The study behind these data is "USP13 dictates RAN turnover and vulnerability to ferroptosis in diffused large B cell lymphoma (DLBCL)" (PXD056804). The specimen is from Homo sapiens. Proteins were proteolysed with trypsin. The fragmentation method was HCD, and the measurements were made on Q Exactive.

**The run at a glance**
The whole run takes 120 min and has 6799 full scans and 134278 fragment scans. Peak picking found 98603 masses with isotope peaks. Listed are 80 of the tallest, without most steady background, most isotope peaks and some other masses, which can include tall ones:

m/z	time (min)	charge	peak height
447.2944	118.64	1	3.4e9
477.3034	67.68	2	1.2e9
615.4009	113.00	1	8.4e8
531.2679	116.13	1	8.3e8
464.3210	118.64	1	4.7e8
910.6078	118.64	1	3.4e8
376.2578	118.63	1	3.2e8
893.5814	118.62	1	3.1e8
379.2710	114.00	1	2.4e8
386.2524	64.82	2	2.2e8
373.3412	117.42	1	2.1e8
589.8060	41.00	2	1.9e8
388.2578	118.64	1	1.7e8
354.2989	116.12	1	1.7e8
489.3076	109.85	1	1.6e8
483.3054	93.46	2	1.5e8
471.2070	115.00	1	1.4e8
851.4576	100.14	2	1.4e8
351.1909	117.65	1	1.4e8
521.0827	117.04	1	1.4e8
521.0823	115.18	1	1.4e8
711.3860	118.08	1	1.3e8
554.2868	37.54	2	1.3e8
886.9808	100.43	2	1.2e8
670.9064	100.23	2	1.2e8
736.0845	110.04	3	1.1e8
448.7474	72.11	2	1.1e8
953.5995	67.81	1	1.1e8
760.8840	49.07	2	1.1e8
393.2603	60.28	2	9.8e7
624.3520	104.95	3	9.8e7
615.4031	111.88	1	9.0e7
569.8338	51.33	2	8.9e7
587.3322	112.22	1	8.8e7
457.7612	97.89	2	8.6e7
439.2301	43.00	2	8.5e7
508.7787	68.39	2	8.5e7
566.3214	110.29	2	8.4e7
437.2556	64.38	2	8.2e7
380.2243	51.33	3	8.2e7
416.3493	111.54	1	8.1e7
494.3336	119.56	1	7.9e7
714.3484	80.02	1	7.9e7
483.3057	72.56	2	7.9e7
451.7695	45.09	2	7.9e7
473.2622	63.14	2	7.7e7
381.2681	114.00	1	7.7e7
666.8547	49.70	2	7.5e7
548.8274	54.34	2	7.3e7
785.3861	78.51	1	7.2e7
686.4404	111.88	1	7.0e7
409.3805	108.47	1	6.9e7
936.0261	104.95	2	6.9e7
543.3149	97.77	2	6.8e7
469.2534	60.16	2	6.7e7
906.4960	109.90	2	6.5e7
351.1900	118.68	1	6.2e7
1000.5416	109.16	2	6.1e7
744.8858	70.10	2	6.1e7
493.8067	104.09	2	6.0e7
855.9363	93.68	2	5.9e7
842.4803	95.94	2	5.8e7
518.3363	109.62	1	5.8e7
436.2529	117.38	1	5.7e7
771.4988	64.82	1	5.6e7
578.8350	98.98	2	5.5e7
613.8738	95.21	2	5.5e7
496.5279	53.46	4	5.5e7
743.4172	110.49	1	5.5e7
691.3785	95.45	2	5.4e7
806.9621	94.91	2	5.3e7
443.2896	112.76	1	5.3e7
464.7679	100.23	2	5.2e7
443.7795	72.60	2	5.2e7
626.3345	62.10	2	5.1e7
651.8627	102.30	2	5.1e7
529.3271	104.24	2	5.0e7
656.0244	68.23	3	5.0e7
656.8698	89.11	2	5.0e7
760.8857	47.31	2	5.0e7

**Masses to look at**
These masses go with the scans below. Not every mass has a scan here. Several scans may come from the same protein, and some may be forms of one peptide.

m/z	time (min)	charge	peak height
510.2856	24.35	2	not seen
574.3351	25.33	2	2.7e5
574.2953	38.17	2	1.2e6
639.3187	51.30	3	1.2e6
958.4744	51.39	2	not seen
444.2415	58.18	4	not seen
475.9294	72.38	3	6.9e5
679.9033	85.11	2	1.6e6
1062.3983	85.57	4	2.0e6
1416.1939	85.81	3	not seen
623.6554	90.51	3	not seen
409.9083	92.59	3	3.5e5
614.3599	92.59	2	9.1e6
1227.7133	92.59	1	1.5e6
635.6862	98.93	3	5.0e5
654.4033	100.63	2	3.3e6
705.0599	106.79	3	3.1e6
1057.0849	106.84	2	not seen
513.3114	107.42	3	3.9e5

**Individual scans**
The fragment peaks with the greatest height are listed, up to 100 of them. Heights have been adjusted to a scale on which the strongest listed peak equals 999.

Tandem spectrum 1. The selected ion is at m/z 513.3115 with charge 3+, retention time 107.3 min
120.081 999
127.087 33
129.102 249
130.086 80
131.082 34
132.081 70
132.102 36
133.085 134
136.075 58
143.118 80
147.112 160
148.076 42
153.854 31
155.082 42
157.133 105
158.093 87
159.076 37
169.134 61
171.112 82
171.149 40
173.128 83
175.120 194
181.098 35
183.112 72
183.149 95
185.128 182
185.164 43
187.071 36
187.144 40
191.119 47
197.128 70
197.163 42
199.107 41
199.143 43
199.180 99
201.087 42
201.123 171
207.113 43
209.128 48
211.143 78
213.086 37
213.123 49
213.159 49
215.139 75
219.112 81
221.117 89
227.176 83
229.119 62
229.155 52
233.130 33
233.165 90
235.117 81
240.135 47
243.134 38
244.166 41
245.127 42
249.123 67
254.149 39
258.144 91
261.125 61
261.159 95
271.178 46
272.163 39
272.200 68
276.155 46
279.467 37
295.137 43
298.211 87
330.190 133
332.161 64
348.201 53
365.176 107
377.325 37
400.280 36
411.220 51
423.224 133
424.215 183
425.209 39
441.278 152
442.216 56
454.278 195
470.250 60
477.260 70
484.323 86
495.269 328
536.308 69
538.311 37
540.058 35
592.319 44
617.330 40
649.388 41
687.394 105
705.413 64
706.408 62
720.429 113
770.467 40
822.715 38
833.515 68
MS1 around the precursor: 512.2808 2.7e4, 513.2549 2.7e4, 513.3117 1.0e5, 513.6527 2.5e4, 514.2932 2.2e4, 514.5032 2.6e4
Fragment matches: y1 +K = 147.11 | y2 +E = 276.16 | y3 +F = 423.22 | y4 +L = 536.31 | y5 +L = 649.39 | y6 +A = 720.43 | y7 +L = 833.52 | b2 +HP = 235.12 | b3 +L = 348.20 | b4 +F = 495.27 | b5 +P = 592.32 | b6 +L = 705.41 | y1-18 = 129.10 | y1-17 = 130.09 | y2-18 = 258.14 | b3-18 = 330.19 | b4-18 = 477.26 | b6-18 = 687.39 | internal-LLA = 298.21 | imm. F = 120.08
Candidates, best first:
  HPLFPLLALLFEK (low)
  HPLFPLLALIFEK (low)
The sequence fits with Ile and with Leu.
Source protein: Homeobox protein PKNOX1 (PKNOX1, P55347) (or a close relative)

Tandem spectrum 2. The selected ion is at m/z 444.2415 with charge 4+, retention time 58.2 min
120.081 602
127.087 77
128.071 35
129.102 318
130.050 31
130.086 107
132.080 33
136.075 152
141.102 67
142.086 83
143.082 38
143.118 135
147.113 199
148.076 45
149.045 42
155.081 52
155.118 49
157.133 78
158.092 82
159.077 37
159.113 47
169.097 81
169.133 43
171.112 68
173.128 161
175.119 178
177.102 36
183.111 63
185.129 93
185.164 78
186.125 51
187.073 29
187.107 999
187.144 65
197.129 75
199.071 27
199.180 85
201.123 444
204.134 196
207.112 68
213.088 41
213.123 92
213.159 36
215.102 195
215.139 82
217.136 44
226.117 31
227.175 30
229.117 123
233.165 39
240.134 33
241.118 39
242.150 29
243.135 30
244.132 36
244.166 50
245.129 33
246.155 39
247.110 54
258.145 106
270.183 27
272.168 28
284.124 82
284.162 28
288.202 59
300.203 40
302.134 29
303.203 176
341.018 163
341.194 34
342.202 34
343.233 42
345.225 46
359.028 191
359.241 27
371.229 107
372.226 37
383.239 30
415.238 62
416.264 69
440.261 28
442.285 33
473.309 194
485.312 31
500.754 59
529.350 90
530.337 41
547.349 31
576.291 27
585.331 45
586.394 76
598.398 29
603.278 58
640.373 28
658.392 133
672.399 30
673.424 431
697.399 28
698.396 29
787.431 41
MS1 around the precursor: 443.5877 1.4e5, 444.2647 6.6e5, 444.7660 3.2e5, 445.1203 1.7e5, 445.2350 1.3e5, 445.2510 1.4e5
Fragment matches: y1 +R = 175.12 | y2 +A = 246.16 | y3 +V = 345.23 | y4 +A = 416.26 | y5 +L = 529.35 | y6 +E = 658.39 | y1-17 = 158.09 | y6-18 = 640.37
Candidates, best first:
  QQEKMIRAMELAVAR (low)
  EVEVKKDTEDINKPK with an M+2 precursor (very low)
Different peptides fit this precursor.

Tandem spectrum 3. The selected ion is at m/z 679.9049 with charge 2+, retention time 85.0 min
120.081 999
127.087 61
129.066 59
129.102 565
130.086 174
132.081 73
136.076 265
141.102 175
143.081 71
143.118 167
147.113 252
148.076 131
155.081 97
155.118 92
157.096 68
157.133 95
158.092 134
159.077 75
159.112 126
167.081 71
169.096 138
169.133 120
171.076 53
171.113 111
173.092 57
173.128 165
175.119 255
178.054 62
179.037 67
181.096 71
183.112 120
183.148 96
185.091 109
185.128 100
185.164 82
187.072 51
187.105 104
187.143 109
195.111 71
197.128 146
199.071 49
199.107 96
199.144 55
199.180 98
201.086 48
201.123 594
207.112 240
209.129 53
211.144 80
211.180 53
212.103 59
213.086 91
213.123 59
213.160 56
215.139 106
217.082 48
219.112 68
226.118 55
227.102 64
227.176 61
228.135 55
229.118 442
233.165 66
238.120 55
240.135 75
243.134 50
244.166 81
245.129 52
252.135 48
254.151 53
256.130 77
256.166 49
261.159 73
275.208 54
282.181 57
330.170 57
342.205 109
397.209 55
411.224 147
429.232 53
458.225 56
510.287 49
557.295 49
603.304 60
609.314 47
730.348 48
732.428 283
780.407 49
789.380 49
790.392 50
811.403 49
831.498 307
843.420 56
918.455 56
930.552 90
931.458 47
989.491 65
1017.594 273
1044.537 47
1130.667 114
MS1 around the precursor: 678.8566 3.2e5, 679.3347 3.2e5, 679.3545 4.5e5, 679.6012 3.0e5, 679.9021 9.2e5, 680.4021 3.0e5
Fragment matches: y1 +K = 147.11 | y2 +K = 275.21 | y7 = 732.43 | y8 +V = 831.50 | y9 +V = 930.55 | y10 +S = 1017.59 | y11 +L = 1130.67 | b2 +N(+0.98)I = 229.12 | b3 +L = 342.21 | b4 +S = 429.23 | y1-18 = 129.10 | y1-17 = 130.09 | b4-18 = 411.22 | b5-18 = 510.29 | a2 = 201.12 | internal-VVG = 256.17
Candidates, best first:
  N(+0.98)ILSVVGTDALKK (high)
Source protein: U4/U6 small nuclear ribonucleoprotein Prp4 (PRPF4, O43172)

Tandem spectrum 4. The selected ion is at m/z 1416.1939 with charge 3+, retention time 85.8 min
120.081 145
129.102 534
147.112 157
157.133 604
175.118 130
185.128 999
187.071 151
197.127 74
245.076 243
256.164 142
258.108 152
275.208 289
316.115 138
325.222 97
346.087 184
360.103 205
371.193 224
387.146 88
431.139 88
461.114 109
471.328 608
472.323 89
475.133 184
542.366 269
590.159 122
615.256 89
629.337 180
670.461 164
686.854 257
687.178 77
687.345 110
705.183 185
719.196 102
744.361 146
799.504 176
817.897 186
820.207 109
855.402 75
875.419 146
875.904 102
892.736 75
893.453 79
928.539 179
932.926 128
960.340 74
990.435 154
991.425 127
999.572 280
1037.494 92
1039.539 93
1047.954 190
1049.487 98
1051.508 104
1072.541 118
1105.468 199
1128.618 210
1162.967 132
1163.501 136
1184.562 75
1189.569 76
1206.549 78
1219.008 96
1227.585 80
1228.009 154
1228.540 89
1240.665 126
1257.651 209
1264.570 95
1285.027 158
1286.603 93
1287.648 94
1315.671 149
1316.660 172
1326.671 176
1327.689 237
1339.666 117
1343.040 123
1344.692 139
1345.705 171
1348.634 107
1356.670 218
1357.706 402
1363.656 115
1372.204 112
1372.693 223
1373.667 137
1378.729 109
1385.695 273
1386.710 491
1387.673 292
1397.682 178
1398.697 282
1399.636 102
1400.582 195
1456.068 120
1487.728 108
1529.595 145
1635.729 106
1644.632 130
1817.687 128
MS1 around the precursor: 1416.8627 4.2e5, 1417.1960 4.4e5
Fragment matches: y1 +K = 147.11 | y2 +K = 275.21 | y4 +PV = 471.33 | y5 +A = 542.37 | y6 +K = 670.46 | y7 +E = 799.50 | y8 +E = 928.54 | y9 +A = 999.57 | y10 +E = 1128.62 | y11 +E = 1257.65 | y11^2 = 629.34 | y12 +D = 1372.69 | y12^2 = 686.85 | y13 +D = 1487.73 | y13^2 = 744.36 | y14^2 +F = 817.90 | y15^2 +D = 875.42 | y16^2 +D = 932.93 | y17^2 +D = 990.44 | y18^2 +D = 1047.95 | y19^2 +D = 1105.47 | y20^2 +D = 1162.97 | y22^2 +DE = 1285.03 | b2 +LA = 185.13 | b3 +A = 256.16 | b4 +D = 371.19 | b6 +ED = 615.26 | b9 +DDD = 960.34 | y1-18 = 129.10 | y21-17^2 = 1219.01 | y25-17^2 = 1456.07 | a2 = 157.13 | internal-AD = 187.07 | internal-PV = 197.13 | internal-DE = 245.08 | internal-AAD = 258.11 | internal-ADE = 316.12 | internal-PVK = 325.22 | internal-DDD = 346.09 | internal-DED = 360.10 | internal-ADED = 431.14 | internal-DDDD = 461.11 | internal-DEDD = 475.13 | imm. F = 120.08
Candidates, best first:
  LAADEDDDDDDEEDDDEDDDDDDFDDEEAEEKAPVKK (high)
Source protein: Nucleophosmin (NPM1, P06748)

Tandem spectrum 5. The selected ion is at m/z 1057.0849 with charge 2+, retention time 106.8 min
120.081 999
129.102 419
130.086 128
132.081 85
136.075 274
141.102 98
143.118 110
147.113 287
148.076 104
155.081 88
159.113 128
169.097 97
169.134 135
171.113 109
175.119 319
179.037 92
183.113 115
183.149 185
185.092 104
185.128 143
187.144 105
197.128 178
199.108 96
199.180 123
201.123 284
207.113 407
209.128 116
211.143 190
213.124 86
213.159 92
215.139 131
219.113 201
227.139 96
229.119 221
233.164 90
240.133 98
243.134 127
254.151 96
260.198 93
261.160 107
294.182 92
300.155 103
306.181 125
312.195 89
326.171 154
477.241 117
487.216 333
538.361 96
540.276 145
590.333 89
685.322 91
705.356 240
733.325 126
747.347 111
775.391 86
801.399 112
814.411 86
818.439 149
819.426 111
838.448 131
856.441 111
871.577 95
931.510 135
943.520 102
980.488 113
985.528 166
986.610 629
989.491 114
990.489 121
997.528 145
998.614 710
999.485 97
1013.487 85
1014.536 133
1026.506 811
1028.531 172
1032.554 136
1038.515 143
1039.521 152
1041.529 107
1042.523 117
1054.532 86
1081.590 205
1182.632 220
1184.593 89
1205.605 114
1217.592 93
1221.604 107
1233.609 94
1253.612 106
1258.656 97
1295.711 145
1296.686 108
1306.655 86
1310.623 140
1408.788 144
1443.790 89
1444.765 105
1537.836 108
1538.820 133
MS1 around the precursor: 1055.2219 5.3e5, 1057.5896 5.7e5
Fragment matches: y1 +K = 147.11 | y2 +I = 260.20 | y9 = 1081.59 | y10 +T = 1182.63 | y11 +I = 1295.71 | y12 +L = 1408.79 | y13 +E = 1537.84 | b2 +N(+0.98)L = 229.12 | b3 +P = 326.17 | b6 +LHE = 705.36 | b7 +L = 818.44 | b8 +I = 931.51 | b9 +T = 1032.55 | b11 +PE = 1258.66 | y1-18 = 129.10 | y1-17 = 130.09 | b7-17 = 801.40 | a2 = 201.12 | internal-PLHE = 477.24 | imm. F = 120.08
Candidates, best first:
  N(+0.98)LPLHELITPEFISTFIK (fairly high)
Source protein: Ribonuclease P protein subunit p40 (RPP40, O75818)

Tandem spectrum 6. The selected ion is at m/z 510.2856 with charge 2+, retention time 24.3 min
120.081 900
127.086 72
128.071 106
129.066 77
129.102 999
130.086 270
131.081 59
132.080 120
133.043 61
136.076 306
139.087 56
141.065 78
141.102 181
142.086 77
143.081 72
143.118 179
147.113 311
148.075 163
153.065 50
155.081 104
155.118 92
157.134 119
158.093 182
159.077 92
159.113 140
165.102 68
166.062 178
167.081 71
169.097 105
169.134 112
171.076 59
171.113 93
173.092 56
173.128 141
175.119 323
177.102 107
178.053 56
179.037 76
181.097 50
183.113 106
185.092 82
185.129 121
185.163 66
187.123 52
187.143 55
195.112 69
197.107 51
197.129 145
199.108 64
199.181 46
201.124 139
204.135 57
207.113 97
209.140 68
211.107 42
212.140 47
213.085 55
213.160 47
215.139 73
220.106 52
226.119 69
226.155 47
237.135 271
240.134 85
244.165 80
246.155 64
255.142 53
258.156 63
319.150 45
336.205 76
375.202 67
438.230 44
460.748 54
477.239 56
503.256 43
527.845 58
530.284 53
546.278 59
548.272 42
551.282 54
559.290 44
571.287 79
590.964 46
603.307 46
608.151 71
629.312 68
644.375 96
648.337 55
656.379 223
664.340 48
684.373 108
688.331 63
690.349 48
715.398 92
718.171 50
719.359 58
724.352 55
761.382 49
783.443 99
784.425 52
Fragment matches: y1 +K = 147.11 | y4 +FNY = 571.29 | y5 +I = 684.37 | y6 +V = 783.44 | y7^2 +H = 460.75 | b2 +VH = 237.14 | b3 +V = 336.21 | y1-18 = 129.10 | y1-17 = 130.09 | a2 = 209.14 | internal-IFN = 375.20 | imm. F = 120.08 | imm. Y = 136.08
Candidates, best first:
  VHVIFNYK (medium)
Source protein: Calreticulin (CALR, P27797), if the peptide is right

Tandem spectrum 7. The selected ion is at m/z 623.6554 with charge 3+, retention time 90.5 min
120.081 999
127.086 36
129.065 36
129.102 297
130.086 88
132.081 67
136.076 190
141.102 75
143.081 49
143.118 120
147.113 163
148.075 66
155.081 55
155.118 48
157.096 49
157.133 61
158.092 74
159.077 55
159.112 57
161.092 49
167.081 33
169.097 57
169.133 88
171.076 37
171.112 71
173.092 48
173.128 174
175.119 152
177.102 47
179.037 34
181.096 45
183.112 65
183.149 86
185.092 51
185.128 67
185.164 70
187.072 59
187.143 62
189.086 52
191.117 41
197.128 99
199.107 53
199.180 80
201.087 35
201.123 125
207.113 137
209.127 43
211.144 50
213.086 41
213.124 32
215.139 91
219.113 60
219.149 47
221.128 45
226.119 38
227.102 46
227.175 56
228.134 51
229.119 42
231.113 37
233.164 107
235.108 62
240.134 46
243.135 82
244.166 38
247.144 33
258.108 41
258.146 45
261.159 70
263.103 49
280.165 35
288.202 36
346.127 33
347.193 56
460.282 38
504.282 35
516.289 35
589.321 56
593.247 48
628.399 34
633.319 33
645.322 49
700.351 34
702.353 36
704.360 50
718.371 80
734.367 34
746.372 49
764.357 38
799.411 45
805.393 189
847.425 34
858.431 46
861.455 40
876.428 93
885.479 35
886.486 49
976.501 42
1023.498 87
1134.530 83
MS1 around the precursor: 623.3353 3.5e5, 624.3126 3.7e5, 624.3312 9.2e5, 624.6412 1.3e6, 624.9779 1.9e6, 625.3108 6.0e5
Fragment matches: y1 +K = 147.11 | y3 +AE = 347.19 | y4 +L = 460.28 | y5 +E = 589.32 | y7 +SQ(+0.98) = 805.39 | y8 +A = 876.43 | y9 +F = 1023.50 | b2 +IT = 215.14 | b7 = 718.37 | y1-18 = 129.10 | y1-17 = 130.09 | y2-18 = 258.15 | y6-18 = 700.35 | b2-18 = 197.13 | a2 = 187.14 | a3 = 244.17 | internal-GEA = 258.11 | internal-SQ(+0.98)E = 346.13 | imm. F = 120.08
Candidates, best first:
  ITGEAFVQFASQ(+0.98)ELAEK (high)
Source protein: Heterogeneous nuclear ribonucleoprotein F (HNRNPF, P52597)

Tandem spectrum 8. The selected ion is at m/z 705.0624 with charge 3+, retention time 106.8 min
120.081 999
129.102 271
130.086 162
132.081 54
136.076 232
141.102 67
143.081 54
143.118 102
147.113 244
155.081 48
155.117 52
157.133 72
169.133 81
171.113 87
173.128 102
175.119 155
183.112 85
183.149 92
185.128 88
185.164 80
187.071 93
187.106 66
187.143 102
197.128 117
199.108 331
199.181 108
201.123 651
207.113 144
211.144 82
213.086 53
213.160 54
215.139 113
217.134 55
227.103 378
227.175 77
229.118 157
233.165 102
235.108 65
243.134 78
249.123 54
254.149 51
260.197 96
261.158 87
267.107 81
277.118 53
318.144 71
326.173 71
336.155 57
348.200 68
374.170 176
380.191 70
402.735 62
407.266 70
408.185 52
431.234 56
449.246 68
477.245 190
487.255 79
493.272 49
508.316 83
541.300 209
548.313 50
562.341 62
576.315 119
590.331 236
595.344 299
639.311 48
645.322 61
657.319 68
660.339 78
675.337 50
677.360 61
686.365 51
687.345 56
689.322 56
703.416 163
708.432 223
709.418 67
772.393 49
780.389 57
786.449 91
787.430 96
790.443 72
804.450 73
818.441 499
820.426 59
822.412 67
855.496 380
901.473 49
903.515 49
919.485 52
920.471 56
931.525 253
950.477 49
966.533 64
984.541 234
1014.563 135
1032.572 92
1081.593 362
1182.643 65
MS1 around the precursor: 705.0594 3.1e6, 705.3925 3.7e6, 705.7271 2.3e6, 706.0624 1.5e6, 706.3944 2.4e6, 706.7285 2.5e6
The same neutral mass as scan 5, in a different charge state and at about the same time. Shared peaks include scan 5's b3, b7, b8, b9, y1, y2, y9 and y10.
Fragment matches: y1 +K = 147.11 | y2 +I = 260.20 | y3 +F = 407.27 | y4 +T = 508.32 | y5 +S = 595.34 | y6 +I = 708.43 | y7 +F = 855.50 | y8 +E = 984.54 | y9 +P = 1081.59 | y9^2 = 541.30 | y10 +T = 1182.64 | b2 +N(+0.98)L = 229.12 | b3 +P = 326.17 | b5 +LH = 576.32 | b7 +EL = 818.44 | b8 +I = 931.53 | b9 +T = 1032.57 | y1-18 = 129.10 | y1-17 = 130.09 | y8-18 = 966.53 | b6-18 = 687.35 | b9-18 = 1014.56 | a2 = 201.12 | a7 = 790.44 | internal-TP-28 = 171.11 | internal-LP-28 = 183.15 | internal-IT-28 = 187.14 | internal-IT-18 = 197.13 | internal-TP = 199.11 | internal-LI-28 = 199.18 | internal-LP = 211.14 | internal-IT = 215.14 | internal-PE = 227.10 | internal-LI = 227.18 | internal-FI-28 = 233.17 | internal-EL = 243.13 | internal-TF = 249.12 | internal-FI = 261.16 | internal-HE = 267.11 | internal-EF = 277.12 | internal-STF-18 = 318.14 | internal-STF = 336.16 | internal-PEF = 374.17 | internal-LHE = 380.19 | internal-PLHE = 477.25 | internal-PEFI = 487.26 | internal-PLHEL = 590.33 | internal-PEFIST = 675.34 | internal-PLHELI = 703.42 | imm. F = 120.08
Candidates, best first:
  N(+0.98)LPLHELITPEFISTFIK (high)
Source protein: Ribonuclease P protein subunit p40 (RPP40, O75818)

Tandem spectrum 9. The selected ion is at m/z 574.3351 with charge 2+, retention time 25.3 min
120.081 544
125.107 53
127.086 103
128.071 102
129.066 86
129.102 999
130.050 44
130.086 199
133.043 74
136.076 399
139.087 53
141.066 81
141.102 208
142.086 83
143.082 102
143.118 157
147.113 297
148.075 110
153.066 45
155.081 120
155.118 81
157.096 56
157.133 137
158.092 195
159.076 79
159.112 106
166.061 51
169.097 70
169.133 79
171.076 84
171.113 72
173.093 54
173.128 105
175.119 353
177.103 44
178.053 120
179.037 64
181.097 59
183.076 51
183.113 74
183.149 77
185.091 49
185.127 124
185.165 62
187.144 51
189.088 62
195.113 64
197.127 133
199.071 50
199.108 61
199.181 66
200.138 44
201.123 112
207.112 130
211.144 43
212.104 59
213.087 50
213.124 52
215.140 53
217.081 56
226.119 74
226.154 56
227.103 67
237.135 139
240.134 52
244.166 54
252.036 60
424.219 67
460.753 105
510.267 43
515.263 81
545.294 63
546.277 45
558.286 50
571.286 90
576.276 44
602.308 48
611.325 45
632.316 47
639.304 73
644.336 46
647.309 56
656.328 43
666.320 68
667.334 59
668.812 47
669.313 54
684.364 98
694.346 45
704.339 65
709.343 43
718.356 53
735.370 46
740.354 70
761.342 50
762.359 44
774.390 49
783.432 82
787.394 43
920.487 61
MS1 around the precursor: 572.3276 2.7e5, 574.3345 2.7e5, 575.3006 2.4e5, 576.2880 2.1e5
Fragment matches: y1 +K = 147.11 | y3 +NY = 424.22 | y4 +F = 571.29 | y5 +I = 684.36 | y6 +V = 783.43 | y7 +H = 920.49 | y7^2 = 460.75 | y1-18 = 129.10 | y1-17 = 130.09 | y5-17 = 667.33 | b2-17 = 211.14 | imm. F = 120.08 | imm. Y = 136.08
Candidates, best first:
  KVHVIFNYK (high)
Source protein: Calreticulin (CALR, P27797)

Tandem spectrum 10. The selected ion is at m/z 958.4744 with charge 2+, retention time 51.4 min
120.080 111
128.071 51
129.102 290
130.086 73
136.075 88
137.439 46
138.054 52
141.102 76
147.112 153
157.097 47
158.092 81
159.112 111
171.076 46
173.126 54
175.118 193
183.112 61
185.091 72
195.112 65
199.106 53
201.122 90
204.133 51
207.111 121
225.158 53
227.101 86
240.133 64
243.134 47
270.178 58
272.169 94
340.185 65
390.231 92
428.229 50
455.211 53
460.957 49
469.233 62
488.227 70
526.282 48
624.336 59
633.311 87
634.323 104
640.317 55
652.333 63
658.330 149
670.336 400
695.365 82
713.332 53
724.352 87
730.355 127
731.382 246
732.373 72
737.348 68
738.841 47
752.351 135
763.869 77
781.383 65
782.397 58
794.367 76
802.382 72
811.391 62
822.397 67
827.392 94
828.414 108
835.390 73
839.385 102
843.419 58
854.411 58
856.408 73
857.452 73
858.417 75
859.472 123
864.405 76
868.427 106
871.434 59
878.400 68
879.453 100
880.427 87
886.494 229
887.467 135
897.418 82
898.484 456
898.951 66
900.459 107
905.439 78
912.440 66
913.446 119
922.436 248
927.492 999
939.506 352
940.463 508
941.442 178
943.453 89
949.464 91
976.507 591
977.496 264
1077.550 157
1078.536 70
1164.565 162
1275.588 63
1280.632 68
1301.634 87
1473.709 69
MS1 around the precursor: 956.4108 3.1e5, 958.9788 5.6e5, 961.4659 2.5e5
Fragment matches: y6 = 624.34 | y7 +A = 695.37 | y8 +S = 782.40 | y9 +P = 879.45 | y10 +P = 976.51 | y11 +T = 1077.55 | y12 +S = 1164.57 | y13 +H = 1301.63 | y15 +GD = 1473.71 | y15^2 = 737.35 | y17^2 +LE = 858.42 | b2 +LS = 201.12 | b7 = 752.35 | b8 +S = 839.39 | b2-18 = 183.11 | b9-18 = 922.44 | b18-17^2 = 905.44 | a2 = 173.13 | a8 = 811.39 | parent-18^2 = 949.46 | imm. Y = 136.08
Candidates, best first:
  LSLEGDHSTPPSAYGSVKA (high)
Source protein: Annexin A2 (ANXA2, P07355) (or a close relative)

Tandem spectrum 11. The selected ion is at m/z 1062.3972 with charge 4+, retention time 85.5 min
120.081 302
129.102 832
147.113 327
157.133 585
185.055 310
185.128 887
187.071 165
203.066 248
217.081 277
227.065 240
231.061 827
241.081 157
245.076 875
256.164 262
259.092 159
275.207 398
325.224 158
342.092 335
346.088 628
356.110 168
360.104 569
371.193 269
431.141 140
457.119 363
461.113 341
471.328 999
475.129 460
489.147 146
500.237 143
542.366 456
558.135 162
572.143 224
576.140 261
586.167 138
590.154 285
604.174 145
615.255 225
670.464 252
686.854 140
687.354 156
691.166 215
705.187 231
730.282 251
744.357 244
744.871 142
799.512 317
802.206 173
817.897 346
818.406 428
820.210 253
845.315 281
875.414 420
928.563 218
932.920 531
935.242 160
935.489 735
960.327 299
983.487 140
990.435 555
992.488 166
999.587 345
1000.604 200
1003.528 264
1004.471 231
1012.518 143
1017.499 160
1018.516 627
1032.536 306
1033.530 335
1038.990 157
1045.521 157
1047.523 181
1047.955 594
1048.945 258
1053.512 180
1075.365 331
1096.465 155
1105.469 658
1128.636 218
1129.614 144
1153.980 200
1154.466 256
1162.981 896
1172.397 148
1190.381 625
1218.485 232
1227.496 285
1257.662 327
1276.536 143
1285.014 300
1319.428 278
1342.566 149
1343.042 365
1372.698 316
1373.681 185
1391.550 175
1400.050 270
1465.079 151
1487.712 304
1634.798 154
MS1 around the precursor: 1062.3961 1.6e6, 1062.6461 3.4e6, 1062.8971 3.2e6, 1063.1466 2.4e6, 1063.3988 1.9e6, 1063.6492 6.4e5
Same neutral mass as scan 4, in a different charge state and at about the same time. Shared peaks include scan 4's y14^2, y15^2, y16^2, y17^2, y18^2, y19^2, y20^2 and y22^2.
Fragment matches: y1 +K = 147.11 | y2 +K = 275.21 | y4 +PV = 471.33 | y5 +A = 542.37 | y6 +K = 670.46 | y7 +E = 799.51 | y8 +E = 928.56 | y9 +A = 999.59 | y10 +E = 1128.64 | y11 +E = 1257.66 | y12 +D = 1372.70 | y12^2 = 686.85 | y13 +D = 1487.71 | y13^2 = 744.36 | y14 +F = 1634.80 | y14^2 = 817.90 | y15^2 +D = 875.41 | y16^2 +D = 932.92 | y17^2 +D = 990.44 | y18^2 +D = 1047.96 | y19^2 +D = 1105.47 | y20^2 +D = 1162.98 | y21^2 +E = 1227.50 | y22^2 +D = 1285.01 | y24^2 +DD = 1400.05 | b2 +LA = 185.13 | b3 +A = 256.16 | b4 +D = 371.19 | b5 +E = 500.24 | b6 +D = 615.26 | b7 +D = 730.28 | b8 +D = 845.32 | b9 +D = 960.33 | b10 +D = 1075.37 | b11 +D = 1190.38 | b12 +E = 1319.43 | y1-18 = 129.10 | y19-18^2 = 1096.47 | y20-18^2 = 1153.98 | y20-17^2 = 1154.47 | y21-18^2 = 1218.49 | y24-17^2 = 1391.55 | b11-18 = 1172.40 | a2 = 157.13 | internal-AD = 187.07 | internal-DD-28 = 203.07 | internal-DE-28 = 217.08 | internal-DE-18 = 227.07 | internal-DD = 231.06 | internal-EE-18 = 241.08 | internal-DE = 245.08 | internal-EE = 259.09 | internal-PVK = 325.22 | internal-DED-18 = 342.09 | internal-DDD = 346.09 | internal-DED = 360.10 | internal-ADED = 431.14 | internal-DDDD = 461.11 | internal-DEDD = 475.13 | internal-DDEE = 489.15 | imm. F = 120.08 | y12^2 iso1 = 687.35
Candidates, best first:
  LAADEDDDDDDEEDDDEDDDDDDFDDEEAEEKAPVKK (high)
Source protein: Nucleophosmin (NPM1, P06748)

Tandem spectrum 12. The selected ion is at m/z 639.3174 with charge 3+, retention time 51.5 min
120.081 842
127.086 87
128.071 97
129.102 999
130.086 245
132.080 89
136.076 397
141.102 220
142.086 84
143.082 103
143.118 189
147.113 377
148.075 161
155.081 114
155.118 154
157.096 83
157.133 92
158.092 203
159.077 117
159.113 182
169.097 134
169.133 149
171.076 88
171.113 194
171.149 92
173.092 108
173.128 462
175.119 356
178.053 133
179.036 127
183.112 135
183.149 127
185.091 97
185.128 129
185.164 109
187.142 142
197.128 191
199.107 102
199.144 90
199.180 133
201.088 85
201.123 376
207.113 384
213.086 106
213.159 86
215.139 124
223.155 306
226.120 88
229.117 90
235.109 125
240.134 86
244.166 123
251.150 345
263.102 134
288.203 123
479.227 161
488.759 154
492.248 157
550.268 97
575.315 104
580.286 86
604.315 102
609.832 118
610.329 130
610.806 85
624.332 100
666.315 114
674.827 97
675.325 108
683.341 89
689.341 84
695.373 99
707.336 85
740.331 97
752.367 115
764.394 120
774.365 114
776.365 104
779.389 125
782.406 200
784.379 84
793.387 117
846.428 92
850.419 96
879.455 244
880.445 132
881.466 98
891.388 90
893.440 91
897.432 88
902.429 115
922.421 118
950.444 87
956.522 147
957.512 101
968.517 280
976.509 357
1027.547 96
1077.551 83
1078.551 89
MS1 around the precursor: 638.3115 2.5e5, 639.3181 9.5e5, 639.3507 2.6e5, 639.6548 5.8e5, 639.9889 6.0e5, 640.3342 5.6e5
The same neutral mass as scan 10, in a different charge state and at about the same time. Recurring here: that scan's b2, b7, y6, y7, y8, y9, y10 and y11.
Fragment matches: y3^2 +VKA = 159.11 | y6 +YGS = 624.33 | y7 +A = 695.37 | y8 +S = 782.41 | y9 +P = 879.46 | y10 +P = 976.51 | y10^2 = 488.76 | y11 +T = 1077.55 | b2 +LS = 201.12 | b7 = 752.37 | y8-18 = 764.39 | b2-18 = 183.11 | b9-18 = 922.42 | a2 = 173.13 | imm. Y = 136.08 | y11 iso1 = 1078.55
Candidates, best first:
  LSLEGDHSTPPSAYGSVKA (high)
Source protein: Annexin A2 (ANXA2, P07355) (or a close relative)

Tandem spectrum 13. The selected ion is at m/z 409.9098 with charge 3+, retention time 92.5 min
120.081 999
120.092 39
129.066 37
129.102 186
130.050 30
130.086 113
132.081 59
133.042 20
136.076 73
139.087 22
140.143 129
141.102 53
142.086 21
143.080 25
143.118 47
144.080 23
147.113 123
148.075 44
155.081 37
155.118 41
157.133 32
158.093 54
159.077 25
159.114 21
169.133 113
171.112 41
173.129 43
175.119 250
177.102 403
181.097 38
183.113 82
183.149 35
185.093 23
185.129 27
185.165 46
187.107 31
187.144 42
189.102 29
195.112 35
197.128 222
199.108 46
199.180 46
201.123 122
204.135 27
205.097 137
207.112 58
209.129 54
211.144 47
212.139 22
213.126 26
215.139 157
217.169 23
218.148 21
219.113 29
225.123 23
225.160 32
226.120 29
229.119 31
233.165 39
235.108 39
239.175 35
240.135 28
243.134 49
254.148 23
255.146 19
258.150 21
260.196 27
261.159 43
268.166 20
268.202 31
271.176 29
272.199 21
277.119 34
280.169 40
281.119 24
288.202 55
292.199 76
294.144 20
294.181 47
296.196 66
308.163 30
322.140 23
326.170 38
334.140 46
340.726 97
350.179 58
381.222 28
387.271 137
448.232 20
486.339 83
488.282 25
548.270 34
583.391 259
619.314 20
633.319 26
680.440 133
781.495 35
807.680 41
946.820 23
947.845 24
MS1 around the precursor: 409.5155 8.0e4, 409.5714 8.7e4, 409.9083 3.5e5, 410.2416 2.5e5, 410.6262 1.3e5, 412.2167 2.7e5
Fragment matches: y1 +R = 175.12 | y2 +L = 288.20 | y3 +V = 387.27 | y4 +V = 486.34 | y5 +P = 583.39 | y5^2 = 292.20 | y6 +P = 680.44 | y6^2 = 340.73 | y7 +T = 781.50 | b2 +GF = 205.10 | b3 +E = 334.14 | b5 +IT = 548.27 | y1-17 = 158.09 | y2-17 = 271.18 | a2 = 177.10 | internal-PV-28 = 169.13 | internal-TP-28 = 171.11 | internal-TP-18 = 181.10 | internal-IT-28 = 187.14 | internal-PP = 195.11 | internal-PV = 197.13 | internal-TP = 199.11 | internal-IT = 215.14 | internal-EI-18 = 225.12 | internal-EI = 243.13 | internal-FE = 277.12 | internal-PPV = 294.18 | internal-PVV = 296.20 | imm. F = 120.08
Candidates, best first:
  GFEITPPVVLR (high)
Source protein: Nucleophosmin (NPM1, P06748)

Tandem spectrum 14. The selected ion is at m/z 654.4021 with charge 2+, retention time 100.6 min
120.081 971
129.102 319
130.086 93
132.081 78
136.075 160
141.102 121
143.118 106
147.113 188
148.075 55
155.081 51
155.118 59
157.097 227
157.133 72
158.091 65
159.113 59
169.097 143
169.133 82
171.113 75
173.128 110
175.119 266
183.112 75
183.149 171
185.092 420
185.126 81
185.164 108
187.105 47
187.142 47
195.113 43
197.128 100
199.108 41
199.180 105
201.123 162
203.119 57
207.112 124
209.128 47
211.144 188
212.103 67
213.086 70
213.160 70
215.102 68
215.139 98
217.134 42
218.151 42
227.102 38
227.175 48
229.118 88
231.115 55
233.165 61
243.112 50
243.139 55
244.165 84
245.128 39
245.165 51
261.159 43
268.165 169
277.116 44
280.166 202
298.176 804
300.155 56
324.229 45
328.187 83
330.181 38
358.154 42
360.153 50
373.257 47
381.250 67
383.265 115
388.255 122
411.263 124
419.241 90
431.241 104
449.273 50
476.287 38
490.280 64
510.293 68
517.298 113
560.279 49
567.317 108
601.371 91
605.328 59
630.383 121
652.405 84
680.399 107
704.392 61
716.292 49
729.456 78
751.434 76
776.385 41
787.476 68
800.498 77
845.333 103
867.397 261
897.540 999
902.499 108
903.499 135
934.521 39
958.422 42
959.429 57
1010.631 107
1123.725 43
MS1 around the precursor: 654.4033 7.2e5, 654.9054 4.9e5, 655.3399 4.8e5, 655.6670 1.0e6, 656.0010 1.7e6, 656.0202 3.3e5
Fragment matches: y1 +K = 147.11 | y2 +A = 218.15 | y4 +GL = 388.26 | y5 +E = 517.30 | y6 +L = 630.38 | y7 +V = 729.46 | y8 +A = 800.50 | y9 +P = 897.54 | y9^2 = 449.27 | y10 +L = 1010.63 | y11 +L = 1123.73 | b2 +SP = 185.09 | b3 +L = 298.18 | b4 +L = 411.26 | y1-18 = 129.10 | y1-17 = 130.09 | y2-17 = 201.12 | b3-18 = 280.17 | a2 = 157.10 | a4 = 383.27 | internal-PAV = 268.17 | internal-LEG = 300.16 | internal-PLL = 324.23 | internal-LPAV = 381.25 | internal-PAVLE = 510.29 | internal-PAVLEG = 567.32
Candidates, best first:
  SPLLPAVLEGLAK (high)
Source protein: Nucleolar complex protein 3 homolog (NOC3L, Q8WTT2)
Probably mixed in: GHYTEGAELVDSVLDVVR, 3+, precursor 653.67. Ions: y1 = 175.12 | b3 = 358.15 | y3 = 373.26 | y5 = 601.37 | y8 = 902.50 | b9 = 958.42

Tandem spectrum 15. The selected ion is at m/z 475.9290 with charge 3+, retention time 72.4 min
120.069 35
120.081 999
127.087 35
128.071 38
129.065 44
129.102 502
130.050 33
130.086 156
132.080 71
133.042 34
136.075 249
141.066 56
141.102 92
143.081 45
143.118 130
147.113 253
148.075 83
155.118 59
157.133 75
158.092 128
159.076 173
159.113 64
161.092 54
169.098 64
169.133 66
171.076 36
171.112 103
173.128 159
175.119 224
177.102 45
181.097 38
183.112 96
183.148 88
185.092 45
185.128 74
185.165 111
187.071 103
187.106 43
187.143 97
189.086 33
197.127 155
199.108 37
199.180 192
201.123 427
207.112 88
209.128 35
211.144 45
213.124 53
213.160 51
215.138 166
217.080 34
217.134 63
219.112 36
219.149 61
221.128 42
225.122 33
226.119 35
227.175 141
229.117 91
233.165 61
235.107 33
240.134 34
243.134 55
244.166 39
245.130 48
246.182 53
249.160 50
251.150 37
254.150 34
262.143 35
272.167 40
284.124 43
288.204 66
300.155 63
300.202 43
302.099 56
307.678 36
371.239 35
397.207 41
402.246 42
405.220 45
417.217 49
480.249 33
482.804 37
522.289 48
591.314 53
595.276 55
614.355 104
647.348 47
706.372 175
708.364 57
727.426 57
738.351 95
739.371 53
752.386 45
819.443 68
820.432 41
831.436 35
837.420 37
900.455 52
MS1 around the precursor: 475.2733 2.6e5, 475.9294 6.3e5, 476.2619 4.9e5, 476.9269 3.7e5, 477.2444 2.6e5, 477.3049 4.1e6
Fragment matches: y1 +K = 147.11 | y2 +V = 246.18 | y4 +FQ(+0.98) = 522.29 | y6 +PS = 706.37 | y8 +GH = 900.46 | b2 +LG = 171.11 | b3 +E = 300.16 | y1-18 = 129.10 | y1-17 = 130.09 | y5-18 = 591.31 | a2 = 143.12 | internal-LGHP = 405.22 | imm. F = 120.08
Candidates, best first:
  LGELLGHPSFQ(+0.98)VK (medium)
Source protein: Nucleolar complex protein 4 homolog (NOC4L, Q9BVI4), if the peptide is right

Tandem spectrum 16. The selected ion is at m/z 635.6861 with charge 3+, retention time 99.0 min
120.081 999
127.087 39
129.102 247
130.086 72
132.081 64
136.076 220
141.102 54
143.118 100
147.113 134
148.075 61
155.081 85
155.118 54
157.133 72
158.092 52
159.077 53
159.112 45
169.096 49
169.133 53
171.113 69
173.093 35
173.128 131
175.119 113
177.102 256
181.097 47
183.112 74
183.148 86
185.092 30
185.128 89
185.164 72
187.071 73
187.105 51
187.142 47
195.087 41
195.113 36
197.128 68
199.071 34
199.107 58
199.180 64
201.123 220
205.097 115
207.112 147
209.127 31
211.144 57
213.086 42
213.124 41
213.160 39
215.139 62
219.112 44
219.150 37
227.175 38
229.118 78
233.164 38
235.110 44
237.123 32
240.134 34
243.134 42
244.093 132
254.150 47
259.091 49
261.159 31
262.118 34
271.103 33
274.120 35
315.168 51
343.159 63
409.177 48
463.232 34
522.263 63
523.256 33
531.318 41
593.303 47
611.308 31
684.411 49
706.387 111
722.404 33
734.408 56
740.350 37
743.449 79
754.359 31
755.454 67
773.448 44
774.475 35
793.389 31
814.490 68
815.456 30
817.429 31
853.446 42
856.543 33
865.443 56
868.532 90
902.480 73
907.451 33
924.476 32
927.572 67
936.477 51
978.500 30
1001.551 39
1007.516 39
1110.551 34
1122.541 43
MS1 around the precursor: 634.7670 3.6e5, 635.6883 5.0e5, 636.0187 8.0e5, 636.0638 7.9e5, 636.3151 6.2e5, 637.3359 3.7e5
Fragment matches: y1 +K = 147.11 | y5 = 531.32 | y7 +EL = 773.45 | y8 +Q(+0.98) = 902.48 | y9 +V = 1001.55 | b2 +GH = 195.09 | b4 +VD = 409.18 | b4^2 = 205.10 | b5 +I = 522.26 | b7 +LA = 706.39 | b16^2 = 815.46 | y1-18 = 129.10 | y1-17 = 130.09
Candidates, best first:
  GHVDILAPTVQ(+0.98)ELAALEK (fairly high)
Source protein: ATP-dependent RNA helicase DDX1 (DDX1, Q92499)

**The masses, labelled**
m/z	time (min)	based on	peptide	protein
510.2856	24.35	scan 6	VHVIFNYK (uncertain)	CALR, if the peptide is right
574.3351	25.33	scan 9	KVHVIFNYK	CALR
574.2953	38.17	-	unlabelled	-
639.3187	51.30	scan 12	LSLEGDHSTPPSAYGSVKA	ANXA2 (or a close relative)
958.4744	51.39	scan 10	LSLEGDHSTPPSAYGSVKA	ANXA2 (or a close relative)
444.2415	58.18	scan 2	QQEKMIRAMELAVAR (only a guess)	-
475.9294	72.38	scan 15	LGELLGHPSFQ(+0.98)VK (uncertain)	NOC4L, if the peptide is right
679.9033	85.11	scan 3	N(+0.98)ILSVVGTDALKK	PRPF4
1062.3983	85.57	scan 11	LAADEDDDDDDEEDDDEDDDDDDFDDEEAEEKAPVKK	NPM1
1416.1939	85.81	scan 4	LAADEDDDDDDEEDDDEDDDDDDFDDEEAEEKAPVKK	NPM1
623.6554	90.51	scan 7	ITGEAFVQFASQ(+0.98)ELAEK	HNRNPF
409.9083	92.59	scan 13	GFEITPPVVLR	NPM1
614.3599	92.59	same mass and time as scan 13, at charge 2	GFEITPPVVLR	NPM1
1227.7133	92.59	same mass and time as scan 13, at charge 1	GFEITPPVVLR	NPM1
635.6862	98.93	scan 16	GHVDILAPTVQ(+0.98)ELAALEK	DDX1
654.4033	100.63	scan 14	SPLLPAVLEGLAK	NOC3L
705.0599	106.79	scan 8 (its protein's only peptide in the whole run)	N(+0.98)LPLHELITPEFISTFIK	RPP40 (rests on one peptide)
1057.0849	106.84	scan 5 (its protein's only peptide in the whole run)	N(+0.98)LPLHELITPEFISTFIK	RPP40 (rests on one peptide)
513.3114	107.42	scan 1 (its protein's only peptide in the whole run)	HPLFPLLALLFEK (I or L uncertain)	PKNOX1 (or a close relative) (rests on one peptide)

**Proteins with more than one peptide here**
- Scans 4, 11 and 13: 2 peptides of Nucleophosmin (NPM1, P06748). These scans cover residues 91-101 and 158-194 of its 294 residues.